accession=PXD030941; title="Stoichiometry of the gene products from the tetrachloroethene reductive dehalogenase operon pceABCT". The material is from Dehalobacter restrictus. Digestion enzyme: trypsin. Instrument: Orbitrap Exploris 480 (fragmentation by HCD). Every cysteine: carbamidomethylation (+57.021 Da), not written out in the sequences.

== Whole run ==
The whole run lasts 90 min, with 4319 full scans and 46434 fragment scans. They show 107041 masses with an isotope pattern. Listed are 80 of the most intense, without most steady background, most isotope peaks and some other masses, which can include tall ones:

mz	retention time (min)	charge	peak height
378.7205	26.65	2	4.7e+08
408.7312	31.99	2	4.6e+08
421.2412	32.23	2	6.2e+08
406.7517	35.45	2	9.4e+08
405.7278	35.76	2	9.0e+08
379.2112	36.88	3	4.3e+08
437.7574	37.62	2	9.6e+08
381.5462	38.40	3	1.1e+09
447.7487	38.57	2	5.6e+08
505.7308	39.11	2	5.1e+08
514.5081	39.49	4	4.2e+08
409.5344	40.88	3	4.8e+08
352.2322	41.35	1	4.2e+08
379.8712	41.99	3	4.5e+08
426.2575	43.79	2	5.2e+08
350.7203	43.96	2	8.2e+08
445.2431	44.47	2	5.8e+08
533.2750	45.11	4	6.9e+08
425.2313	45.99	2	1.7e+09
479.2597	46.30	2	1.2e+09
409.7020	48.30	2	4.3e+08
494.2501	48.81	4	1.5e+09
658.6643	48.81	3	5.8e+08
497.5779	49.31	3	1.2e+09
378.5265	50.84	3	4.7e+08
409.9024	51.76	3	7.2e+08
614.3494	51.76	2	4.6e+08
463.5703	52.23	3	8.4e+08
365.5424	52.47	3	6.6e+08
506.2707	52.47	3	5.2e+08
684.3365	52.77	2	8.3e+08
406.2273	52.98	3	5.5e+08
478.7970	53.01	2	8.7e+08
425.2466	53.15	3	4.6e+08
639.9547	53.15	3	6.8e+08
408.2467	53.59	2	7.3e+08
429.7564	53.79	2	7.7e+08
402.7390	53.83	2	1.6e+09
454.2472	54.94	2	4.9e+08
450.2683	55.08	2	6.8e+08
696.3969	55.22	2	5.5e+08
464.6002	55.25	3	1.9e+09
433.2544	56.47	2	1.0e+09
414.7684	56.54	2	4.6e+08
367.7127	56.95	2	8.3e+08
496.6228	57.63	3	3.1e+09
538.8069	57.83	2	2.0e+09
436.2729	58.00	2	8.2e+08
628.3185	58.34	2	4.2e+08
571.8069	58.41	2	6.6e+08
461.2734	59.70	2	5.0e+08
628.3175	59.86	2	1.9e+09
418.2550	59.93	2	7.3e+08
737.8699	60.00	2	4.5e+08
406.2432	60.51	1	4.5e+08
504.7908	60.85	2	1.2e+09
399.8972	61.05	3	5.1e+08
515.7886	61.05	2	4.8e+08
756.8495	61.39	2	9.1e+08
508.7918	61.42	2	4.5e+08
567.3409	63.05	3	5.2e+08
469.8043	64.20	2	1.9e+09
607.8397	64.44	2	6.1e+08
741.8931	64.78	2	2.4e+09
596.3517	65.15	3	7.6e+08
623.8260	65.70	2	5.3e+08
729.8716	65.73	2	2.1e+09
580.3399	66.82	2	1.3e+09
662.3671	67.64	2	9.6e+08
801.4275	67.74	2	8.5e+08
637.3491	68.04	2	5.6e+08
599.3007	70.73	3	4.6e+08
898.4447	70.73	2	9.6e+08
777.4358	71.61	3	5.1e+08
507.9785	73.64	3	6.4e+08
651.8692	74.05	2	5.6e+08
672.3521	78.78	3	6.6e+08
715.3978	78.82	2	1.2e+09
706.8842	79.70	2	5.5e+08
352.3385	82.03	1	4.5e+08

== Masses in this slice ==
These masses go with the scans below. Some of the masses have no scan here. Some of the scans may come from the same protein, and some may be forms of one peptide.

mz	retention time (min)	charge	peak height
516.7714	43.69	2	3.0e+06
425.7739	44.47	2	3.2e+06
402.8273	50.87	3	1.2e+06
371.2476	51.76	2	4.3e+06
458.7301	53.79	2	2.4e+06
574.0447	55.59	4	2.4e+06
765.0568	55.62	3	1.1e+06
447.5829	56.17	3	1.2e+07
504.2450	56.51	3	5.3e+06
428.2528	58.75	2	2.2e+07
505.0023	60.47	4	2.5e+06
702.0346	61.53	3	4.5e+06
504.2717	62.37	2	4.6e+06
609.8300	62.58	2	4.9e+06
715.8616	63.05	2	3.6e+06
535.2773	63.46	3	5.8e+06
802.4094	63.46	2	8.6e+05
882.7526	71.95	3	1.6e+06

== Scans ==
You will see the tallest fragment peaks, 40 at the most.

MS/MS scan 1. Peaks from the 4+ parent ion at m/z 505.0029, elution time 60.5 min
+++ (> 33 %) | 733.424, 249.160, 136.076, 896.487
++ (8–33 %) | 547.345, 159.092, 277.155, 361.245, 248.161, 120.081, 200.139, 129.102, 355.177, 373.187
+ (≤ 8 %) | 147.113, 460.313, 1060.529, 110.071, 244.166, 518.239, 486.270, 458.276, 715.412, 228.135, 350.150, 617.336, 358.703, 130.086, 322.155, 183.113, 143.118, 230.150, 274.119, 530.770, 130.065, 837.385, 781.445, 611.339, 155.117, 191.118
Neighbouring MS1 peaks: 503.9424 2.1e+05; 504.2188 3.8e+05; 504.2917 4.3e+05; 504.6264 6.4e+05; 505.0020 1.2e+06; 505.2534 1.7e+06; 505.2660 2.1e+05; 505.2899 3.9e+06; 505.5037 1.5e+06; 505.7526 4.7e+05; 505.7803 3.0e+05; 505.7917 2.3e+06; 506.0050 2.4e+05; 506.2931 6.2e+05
Labelled peaks: 110.071 = imm. H; 120.081 = imm. F; 129.102 = y1-18; 130.086 = y1-17; 147.113 = y1; 200.139 = a2; 228.135 = b2; 530.770 = y9^2+; 837.385 = y14-17^2+; 1060.529 = y9
Interpretation: NLVQSFMHPPVDDDFKK (0.60); else anything else (0.40)
Protein: HD domain-containing protein (GQ588_09300, A0A857DKA4), if the peptide is right
Another precursor seems to contribute: IYWSVITK, 2+, precursor 505.29. Ions: 248.161 = y2; 277.155 = b2; 361.245 = y3; 460.313 = y4; 547.345 = y5; 733.424 = y6; 896.487 = y7

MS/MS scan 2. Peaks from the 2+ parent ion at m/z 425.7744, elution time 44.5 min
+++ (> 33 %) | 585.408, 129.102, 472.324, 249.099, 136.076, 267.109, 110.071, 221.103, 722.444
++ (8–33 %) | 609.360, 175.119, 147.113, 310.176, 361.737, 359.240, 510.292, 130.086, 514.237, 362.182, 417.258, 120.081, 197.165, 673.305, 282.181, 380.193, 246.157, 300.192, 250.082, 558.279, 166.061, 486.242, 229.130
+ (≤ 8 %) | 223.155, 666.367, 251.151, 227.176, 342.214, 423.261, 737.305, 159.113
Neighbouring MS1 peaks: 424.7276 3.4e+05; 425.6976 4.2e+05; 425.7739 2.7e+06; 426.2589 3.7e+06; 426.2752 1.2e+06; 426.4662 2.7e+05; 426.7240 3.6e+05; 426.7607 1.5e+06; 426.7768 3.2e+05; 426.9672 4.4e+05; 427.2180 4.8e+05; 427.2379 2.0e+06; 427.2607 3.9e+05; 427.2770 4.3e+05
Labelled peaks: 129.102 = y1-18; 130.086 = y1-17; 136.076 = imm. Y; 147.113 = y1; 282.181 = internal LVS-18; 300.192 = internal LVS; 310.176 = y2; 417.258 = precursor-17^2+; 423.261 = y3; 510.292 = y4; 609.360 = y5; 722.444 = y6
Interpretation: KLVSLYK (0.99)
Protein: 4-hydroxy-2-oxovalerate aldolase (GQ588_07250, A0A857DIJ7)
Another precursor seems to contribute: EHILLAR, 2+, precursor 426.26. Ions: 175.119 = y1; 246.157 = y2; 267.109 = b2; 359.240 = y3; 380.193 = b3; 472.324 = y4; 585.408 = y5

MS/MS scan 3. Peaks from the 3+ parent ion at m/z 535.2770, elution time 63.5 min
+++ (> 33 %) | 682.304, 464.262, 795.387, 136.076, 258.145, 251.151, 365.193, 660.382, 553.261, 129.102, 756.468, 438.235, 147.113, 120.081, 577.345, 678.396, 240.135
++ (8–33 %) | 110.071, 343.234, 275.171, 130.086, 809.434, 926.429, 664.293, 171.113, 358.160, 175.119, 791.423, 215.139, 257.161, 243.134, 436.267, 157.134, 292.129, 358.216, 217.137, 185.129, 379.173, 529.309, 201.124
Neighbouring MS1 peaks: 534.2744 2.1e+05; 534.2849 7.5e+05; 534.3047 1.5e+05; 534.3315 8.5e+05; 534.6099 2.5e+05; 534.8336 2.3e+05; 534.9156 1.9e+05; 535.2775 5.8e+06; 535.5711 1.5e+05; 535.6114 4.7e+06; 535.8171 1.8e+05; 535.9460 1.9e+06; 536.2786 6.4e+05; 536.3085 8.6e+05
Labelled peaks: 110.071 = imm. H; 129.102 = y1-18; 130.086 = y1-17; 136.076 = imm. Y; 147.113 = y1; 215.139 = internal LT; 243.134 = internal LE; 251.151 = b2; 257.161 = y2-18; 258.145 = y2-17; 275.171 = y2; 292.129 = internal YQ; 358.160 = internal LED; 365.193 = b3; 436.267 = a4; 438.235 = y3; 464.262 = b4; 553.261 = y4; 577.345 = b5; 660.382 = b6-18; 664.293 = y5-18; 678.396 = b6; 682.304 = y5; 791.423 = b7-18; 795.387 = y6; 809.434 = b7; 926.429 = y7
Interpretation: LHNVLTMLEDYQK (0.99)
Protein: HD domain-containing protein (GQ588_09300, A0A857DKA4)

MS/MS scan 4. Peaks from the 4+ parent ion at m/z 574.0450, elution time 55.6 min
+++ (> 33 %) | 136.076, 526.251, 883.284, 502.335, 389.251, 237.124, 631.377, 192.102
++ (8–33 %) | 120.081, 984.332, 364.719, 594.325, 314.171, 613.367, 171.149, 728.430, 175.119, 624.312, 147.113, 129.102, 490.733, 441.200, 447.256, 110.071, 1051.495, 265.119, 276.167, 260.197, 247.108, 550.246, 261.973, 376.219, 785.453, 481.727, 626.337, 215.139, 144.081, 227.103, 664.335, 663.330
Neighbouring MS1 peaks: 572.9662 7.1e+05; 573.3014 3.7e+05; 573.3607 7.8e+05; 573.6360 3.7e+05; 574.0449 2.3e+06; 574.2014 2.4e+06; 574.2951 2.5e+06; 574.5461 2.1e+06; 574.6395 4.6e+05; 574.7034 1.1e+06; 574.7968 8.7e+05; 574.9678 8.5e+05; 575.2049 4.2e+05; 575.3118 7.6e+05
Labelled peaks: 110.071 = imm. H; 120.081 = imm. F; 175.119 = y1; 215.139 = internal IT; 227.103 = internal PE; 276.167 = y2; 364.719 = y6^2+; 389.251 = y3; 441.200 = b8^2+; 481.727 = b9-18^2+; 490.733 = b9^2+; 502.335 = y4; 526.251 = b10^2+; 613.367 = y5-18; 624.312 = b12-18^2+; 631.377 = y5; 728.430 = y6; 785.453 = y7; 1051.495 = b10
Interpretation: ASAHFEHTVAITENGPEILTR (0.99)

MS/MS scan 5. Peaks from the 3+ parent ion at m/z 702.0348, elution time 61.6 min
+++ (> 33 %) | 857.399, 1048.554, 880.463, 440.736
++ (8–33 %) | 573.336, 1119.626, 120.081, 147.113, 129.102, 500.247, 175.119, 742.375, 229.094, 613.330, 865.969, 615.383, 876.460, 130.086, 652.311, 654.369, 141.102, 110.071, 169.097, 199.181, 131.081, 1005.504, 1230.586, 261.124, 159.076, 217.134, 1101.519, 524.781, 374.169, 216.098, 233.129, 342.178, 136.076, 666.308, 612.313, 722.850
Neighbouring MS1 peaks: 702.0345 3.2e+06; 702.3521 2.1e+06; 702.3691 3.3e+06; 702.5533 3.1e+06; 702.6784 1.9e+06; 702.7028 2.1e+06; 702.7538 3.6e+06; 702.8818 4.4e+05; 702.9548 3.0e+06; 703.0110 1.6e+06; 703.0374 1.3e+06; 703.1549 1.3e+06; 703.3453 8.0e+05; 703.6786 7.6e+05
Labelled peaks: 110.071 = imm. H; 129.102 = y1-18; 130.086 = y1-17; 131.081 = a2; 136.076 = imm. Y; 147.113 = y1; 159.076 = b2; 374.169 = b4; 865.969 = y15^2+; 1119.626 = y10
Interpretation: GTNTPYITHPYAVGMILQK (0.60); else anything else (0.40)
Protein: HD domain-containing protein (GQ588_09300, A0A857DKA4), if the peptide is right

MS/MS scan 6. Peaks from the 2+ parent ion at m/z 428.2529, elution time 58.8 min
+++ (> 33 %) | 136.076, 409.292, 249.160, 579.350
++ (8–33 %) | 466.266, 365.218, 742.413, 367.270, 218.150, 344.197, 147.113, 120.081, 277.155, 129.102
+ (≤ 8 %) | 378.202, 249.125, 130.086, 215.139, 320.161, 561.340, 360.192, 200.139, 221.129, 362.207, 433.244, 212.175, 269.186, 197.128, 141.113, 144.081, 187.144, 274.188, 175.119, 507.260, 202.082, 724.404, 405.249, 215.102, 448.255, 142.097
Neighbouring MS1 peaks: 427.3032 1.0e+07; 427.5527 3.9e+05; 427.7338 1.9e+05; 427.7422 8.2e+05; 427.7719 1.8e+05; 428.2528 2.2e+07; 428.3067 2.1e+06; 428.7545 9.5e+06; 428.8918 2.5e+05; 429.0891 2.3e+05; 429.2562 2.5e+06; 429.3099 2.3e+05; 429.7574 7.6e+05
Labelled peaks: 120.081 = imm. F; 129.102 = y1-18; 130.086 = y1-17; 136.076 = imm. Y; 147.113 = y1; 187.144 = internal LT-28; 197.128 = internal LT-18; 200.139 = y2-18; 215.139 = internal LT; 218.150 = y2; 221.129 = internal TF-28; 249.125 = internal TF; 249.160 = a2; 277.155 = b2; 320.161 = internal TFA; 344.197 = internal LTF-18; 360.192 = internal YLT-18; 362.207 = internal LTF; 365.218 = y3; 378.202 = internal YLT; 433.244 = internal LTFA; 448.255 = y4-18; 466.266 = y4; 561.340 = y5-18; 579.350 = y5; 724.404 = y6-18; 742.413 = y6
Interpretation: LYLTFAK (0.98)
Protein: HD domain-containing protein (GQ588_09300, A0A857DKA4)

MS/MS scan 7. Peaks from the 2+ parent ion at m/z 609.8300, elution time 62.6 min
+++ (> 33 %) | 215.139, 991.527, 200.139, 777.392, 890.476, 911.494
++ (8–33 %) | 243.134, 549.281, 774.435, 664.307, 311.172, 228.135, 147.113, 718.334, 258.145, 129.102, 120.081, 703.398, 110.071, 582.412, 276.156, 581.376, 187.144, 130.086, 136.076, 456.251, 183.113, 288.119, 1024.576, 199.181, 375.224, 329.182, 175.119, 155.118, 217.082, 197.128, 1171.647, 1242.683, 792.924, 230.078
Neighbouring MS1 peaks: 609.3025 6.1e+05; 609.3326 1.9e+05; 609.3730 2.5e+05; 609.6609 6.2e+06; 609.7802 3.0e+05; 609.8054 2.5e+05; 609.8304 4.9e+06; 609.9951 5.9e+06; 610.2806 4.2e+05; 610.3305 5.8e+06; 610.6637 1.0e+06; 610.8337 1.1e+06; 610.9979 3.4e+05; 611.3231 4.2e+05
Labelled peaks: 175.119 = y1; 200.139 = a2; 228.135 = b2; 311.172 = b3-18; 329.182 = b3; 549.281 = y4; 664.307 = y5; 777.392 = y6; 890.476 = y7; 991.527 = y8
Interpretation: NLTILDCTLR (0.99)
Protein: 4-hydroxy-2-oxovalerate aldolase (GQ588_07250, A0A857DIJ7)
Another precursor seems to contribute: LEGDGLAFLHAGGTIVEK, 3+, precursor 609.66. Ions: 147.113 = y1; 243.134 = b2; 276.156 = y2; 375.224 = y3; 703.398 = y7; 774.435 = y8; 911.494 = y9; 1024.576 = y10; 1171.647 = y11; 1242.683 = y12

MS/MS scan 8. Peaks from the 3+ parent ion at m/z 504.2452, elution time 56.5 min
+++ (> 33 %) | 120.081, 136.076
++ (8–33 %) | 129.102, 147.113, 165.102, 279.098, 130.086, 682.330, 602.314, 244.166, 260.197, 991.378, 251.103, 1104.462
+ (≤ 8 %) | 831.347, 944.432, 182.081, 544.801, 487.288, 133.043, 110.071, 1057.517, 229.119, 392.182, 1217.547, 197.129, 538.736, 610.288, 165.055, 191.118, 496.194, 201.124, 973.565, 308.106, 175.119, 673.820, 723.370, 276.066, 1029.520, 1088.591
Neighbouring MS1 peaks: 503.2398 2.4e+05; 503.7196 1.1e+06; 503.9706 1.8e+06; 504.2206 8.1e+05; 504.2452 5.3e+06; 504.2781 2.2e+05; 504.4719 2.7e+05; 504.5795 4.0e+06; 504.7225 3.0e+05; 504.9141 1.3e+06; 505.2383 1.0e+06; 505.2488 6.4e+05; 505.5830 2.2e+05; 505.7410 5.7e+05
Labelled peaks: 120.081 = imm. F; 129.102 = y1-18; 130.086 = y1-17; 133.043 = imm. C(cam); 147.113 = y1; 201.124 = internal DI-28; 229.119 = internal DI; 260.197 = y2; 276.066 = internal CD; 308.106 = b2; 487.288 = y8^2+; 544.801 = y9^2+; 602.314 = y10^2+; 673.820 = y11-17^2+; 682.330 = y11^2+; 973.565 = y8; 1088.591 = y9
Interpretation: FCDDSEIRDIIK (0.99)
Protein: 4-hydroxy-2-oxovalerate aldolase (GQ588_07250, A0A857DIJ7)

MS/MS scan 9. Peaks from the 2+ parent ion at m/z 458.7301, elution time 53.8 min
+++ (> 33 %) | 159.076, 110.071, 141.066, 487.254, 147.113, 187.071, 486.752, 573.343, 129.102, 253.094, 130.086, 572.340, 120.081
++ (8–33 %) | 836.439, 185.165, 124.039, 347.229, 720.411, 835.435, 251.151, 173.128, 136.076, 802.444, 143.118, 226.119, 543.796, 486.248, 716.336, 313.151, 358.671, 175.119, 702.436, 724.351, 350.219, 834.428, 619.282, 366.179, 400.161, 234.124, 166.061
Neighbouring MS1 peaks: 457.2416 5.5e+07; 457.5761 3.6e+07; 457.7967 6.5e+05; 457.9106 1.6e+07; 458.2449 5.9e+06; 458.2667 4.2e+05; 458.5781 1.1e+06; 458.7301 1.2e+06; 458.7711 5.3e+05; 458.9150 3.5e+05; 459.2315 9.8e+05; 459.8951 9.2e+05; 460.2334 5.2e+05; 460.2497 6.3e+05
Labelled peaks: 173.128 = a2; 175.119 = y1; 358.671 = y5^2+; 619.282 = y4; 716.336 = y5
Interpretation: SLPWEER (0.45); else anything else (0.55)
Protein: HD domain-containing protein (GQ588_09300, A0A857DKA4), if the peptide is right

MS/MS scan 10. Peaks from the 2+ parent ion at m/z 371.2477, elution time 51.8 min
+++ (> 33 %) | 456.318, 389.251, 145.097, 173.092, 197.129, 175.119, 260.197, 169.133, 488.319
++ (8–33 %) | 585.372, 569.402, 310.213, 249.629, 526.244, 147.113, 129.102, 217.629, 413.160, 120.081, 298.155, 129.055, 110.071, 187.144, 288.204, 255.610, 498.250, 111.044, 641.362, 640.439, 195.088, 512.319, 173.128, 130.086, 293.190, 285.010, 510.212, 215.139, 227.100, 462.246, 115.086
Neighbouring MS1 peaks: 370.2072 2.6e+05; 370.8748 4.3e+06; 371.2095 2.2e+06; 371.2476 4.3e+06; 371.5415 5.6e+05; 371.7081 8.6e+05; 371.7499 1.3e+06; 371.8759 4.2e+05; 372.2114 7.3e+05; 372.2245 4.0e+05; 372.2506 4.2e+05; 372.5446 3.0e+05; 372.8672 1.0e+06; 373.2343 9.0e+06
Labelled peaks: 129.102 = y1-18; 130.086 = y1-17; 145.097 = a2; 147.113 = y1; 173.092 = b2; 260.197 = y2; 310.213 = internal IPV; 456.318 = y4; 569.402 = y5; 640.439 = y6
Interpretation: TAIPVIK (0.99)
Protein: HD domain-containing protein (GQ588_09300, A0A857DKA4)
Another precursor seems to contribute: AM(ox)HGLPVTIR, 3+, precursor 370.87. Ions: 175.119 = y1; 288.204 = y2; 389.251 = y3; 413.160 = b4; 488.319 = y4; 526.244 = b5; 585.372 = y5

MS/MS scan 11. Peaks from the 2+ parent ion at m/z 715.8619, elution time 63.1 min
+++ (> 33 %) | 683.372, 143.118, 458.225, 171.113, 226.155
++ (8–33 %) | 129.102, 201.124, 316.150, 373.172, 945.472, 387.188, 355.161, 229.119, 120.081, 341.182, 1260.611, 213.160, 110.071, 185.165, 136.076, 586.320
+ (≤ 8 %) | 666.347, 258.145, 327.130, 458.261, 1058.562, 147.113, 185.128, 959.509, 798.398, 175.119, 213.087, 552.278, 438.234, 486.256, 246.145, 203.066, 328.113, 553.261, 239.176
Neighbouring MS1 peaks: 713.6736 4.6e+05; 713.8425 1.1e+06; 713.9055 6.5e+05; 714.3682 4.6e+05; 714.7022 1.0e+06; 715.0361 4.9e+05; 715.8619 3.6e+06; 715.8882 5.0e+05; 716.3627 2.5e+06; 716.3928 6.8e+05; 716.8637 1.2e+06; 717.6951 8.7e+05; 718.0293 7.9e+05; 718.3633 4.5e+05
Labelled peaks: 120.081 = imm. F; 143.118 = a2; 171.113 = b2; 203.066 = internal SD; 213.087 = internal DP; 226.155 = internal PK; 229.119 = y2-17; 246.145 = y2; 258.145 = b3; 316.150 = internal SDL; 327.130 = internal PDN; 341.182 = internal DPK; 355.161 = b4-18; 373.172 = b4; 438.234 = internal DPKP; 458.225 = y4; 458.261 = a5; 486.256 = b5; 552.278 = internal PKPDN; 586.320 = y5; 666.347 = y6-17; 683.372 = y6; 798.398 = y7; 945.472 = y8; 1260.611 = y11
Interpretation: AVSDLFDPKPDNI (0.99)
Protein: HD domain-containing protein (GQ588_09300, A0A857DKA4)

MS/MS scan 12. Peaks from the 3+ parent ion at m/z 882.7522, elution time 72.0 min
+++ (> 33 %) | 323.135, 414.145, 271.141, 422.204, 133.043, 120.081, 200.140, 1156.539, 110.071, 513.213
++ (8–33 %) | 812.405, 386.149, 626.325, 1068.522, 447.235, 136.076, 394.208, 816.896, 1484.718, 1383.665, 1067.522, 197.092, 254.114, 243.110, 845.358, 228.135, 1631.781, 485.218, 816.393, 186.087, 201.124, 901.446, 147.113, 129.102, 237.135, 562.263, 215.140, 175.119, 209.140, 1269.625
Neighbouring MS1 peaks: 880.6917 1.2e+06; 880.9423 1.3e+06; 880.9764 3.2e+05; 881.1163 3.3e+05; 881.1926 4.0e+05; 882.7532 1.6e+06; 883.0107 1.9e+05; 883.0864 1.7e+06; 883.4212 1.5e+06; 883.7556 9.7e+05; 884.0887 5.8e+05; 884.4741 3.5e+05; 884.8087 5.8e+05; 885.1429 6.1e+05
Labelled peaks: none made
Interpretation: not identified

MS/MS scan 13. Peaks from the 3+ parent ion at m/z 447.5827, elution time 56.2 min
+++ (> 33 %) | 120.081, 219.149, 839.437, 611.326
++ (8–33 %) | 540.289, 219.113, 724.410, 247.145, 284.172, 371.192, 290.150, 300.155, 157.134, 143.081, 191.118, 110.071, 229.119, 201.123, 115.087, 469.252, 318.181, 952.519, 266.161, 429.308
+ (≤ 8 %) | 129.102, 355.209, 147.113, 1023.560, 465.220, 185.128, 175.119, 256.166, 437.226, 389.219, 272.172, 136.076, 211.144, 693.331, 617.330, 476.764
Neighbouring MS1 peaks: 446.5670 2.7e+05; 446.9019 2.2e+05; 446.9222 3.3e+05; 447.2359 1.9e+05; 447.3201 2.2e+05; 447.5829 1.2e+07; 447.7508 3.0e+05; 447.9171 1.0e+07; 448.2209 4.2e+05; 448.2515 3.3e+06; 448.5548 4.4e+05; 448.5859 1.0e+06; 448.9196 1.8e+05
Labelled peaks: 110.071 = imm. H; 115.087 = internal AA-28; 120.081 = imm. F; 129.102 = y1-18; 143.081 = internal AA; 147.113 = y1; 157.134 = internal AI-28; 185.128 = internal AI; 191.118 = internal FA-28; 201.123 = internal ID-28; 219.113 = internal FA; 219.149 = a2; 229.119 = internal ID; 247.145 = b2; 256.166 = internal AAI; 266.161 = y2-18; 284.172 = y2; 290.150 = internal FAA; 300.155 = internal AID; 318.181 = b3; 355.209 = y3; 371.192 = internal AAID; 389.219 = b4; 469.252 = y4; 476.764 = y9^2+; 540.289 = y5; 611.326 = y6; 617.330 = b6; 724.410 = y7; 839.437 = y8; 952.519 = y9; 1023.560 = y10
Interpretation: VFAAIDIAANAHK (0.99)
Protein: HD domain-containing protein (GQ588_09300, A0A857DKA4)

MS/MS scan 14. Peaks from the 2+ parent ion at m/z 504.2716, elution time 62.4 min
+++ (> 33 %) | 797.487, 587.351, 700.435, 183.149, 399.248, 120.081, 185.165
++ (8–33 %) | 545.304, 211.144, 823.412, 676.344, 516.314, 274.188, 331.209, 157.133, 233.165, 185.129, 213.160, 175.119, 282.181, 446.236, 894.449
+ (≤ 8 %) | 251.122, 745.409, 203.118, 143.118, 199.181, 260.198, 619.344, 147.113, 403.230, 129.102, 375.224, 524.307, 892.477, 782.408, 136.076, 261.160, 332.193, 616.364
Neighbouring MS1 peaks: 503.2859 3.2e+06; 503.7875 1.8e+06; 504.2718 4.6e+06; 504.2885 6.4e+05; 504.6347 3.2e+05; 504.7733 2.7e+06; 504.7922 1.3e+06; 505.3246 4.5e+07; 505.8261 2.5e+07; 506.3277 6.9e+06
Labelled peaks: 120.081 = imm. F; 157.133 = a2; 175.119 = y1; 185.129 = b2; 331.209 = y3; 332.193 = b3; 446.236 = y4; 545.304 = y5; 676.344 = y6; 823.412 = y7; 894.449 = y8
Interpretation: LAFMVDVGR (0.99)
Protein: 4-hydroxy-2-oxovalerate aldolase (GQ588_07250, A0A857DIJ7)

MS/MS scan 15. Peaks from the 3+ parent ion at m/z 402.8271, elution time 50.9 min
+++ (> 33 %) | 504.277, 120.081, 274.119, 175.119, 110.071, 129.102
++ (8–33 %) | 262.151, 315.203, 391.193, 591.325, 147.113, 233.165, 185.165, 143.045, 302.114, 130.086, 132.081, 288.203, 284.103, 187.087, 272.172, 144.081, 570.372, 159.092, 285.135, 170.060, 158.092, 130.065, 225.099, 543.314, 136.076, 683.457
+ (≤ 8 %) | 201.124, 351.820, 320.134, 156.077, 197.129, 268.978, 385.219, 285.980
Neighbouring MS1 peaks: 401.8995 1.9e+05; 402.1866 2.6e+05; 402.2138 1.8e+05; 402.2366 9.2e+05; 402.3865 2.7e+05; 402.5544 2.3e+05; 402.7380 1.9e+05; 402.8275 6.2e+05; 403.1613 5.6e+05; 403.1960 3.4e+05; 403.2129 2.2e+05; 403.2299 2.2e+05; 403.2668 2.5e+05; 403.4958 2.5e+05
Labelled peaks: none made
Interpretation: unassigned

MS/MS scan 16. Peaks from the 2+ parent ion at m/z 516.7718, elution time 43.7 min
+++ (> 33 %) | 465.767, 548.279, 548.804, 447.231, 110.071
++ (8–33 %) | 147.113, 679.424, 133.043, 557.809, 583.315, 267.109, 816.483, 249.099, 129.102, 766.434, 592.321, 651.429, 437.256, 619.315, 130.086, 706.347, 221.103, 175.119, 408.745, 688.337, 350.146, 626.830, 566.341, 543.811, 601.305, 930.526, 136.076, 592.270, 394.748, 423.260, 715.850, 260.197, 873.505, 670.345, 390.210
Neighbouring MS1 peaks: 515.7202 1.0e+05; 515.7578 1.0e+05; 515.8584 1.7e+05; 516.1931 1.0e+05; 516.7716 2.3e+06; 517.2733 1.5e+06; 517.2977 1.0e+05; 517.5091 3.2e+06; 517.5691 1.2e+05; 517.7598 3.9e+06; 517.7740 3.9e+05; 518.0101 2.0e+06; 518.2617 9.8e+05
Labelled peaks: 110.071 = imm. H; 129.102 = y1-18; 130.086 = y1-17; 136.076 = imm. Y; 147.113 = y1; 249.099 = b2-18; 260.197 = y2; 267.109 = b2; 350.146 = b3-18; 423.260 = y3; 592.270 = b5-18; 766.434 = y6
Interpretation: EHTIEYLK (0.99)
Protein: HD domain-containing protein (GQ588_09300, A0A857DKA4)

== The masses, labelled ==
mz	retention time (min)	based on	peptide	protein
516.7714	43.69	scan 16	EHTIEYLK	HD domain-containing protein (A0A857DKA4)
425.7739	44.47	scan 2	KLVSLYK	4-hydroxy-2-oxovalerate aldolase (A0A857DIJ7)
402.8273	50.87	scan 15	unknown	-
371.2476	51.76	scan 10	TAIPVIK	HD domain-containing protein (A0A857DKA4)
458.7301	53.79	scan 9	SLPWEER (only a guess)	HD domain-containing protein (A0A857DKA4), if the peptide is right
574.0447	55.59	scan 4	ASAHFEHTVAITENGPEILTR	-
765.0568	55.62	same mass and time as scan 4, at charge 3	ASAHFEHTVAITENGPEILTR	-
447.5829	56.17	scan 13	VFAAIDIAANAHK	HD domain-containing protein (A0A857DKA4)
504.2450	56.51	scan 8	FCDDSEIRDIIK	4-hydroxy-2-oxovalerate aldolase (A0A857DIJ7)
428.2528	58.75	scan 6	LYLTFAK	HD domain-containing protein (A0A857DKA4)
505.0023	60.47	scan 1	NLVQSFMHPPVDDDFKK (uncertain)	HD domain-containing protein (A0A857DKA4), if the peptide is right
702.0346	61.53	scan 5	GTNTPYITHPYAVGMILQK (uncertain)	HD domain-containing protein (A0A857DKA4), if the peptide is right
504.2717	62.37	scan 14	LAFMVDVGR	4-hydroxy-2-oxovalerate aldolase (A0A857DIJ7)
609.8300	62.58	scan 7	NLTILDCTLR	4-hydroxy-2-oxovalerate aldolase (A0A857DIJ7)
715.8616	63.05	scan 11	AVSDLFDPKPDNI	HD domain-containing protein (A0A857DKA4)
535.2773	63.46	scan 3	LHNVLTMLEDYQK	HD domain-containing protein (A0A857DKA4)
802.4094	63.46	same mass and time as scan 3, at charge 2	LHNVLTMLEDYQK	HD domain-containing protein (A0A857DKA4)
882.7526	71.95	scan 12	unknown	-

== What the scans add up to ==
- Scans 2, 7, 8 and 14: 4 peptides of 4-hydroxy-2-oxovalerate aldolase (GQ588_07250, A0A857DIJ7). These scans cover residues 3-12, 63-74, 82-90 and 180-186 of its 310 residues.
- Scans 3, 6, 10, 11, 13 and 16: 6 peptides of HD domain-containing protein (GQ588_09300, A0A857DKA4). These scans cover residues 4-16, 96-110, 118-130 and 169-188 of its 191 residues. Scans 1, 5 and 9 may belong here too.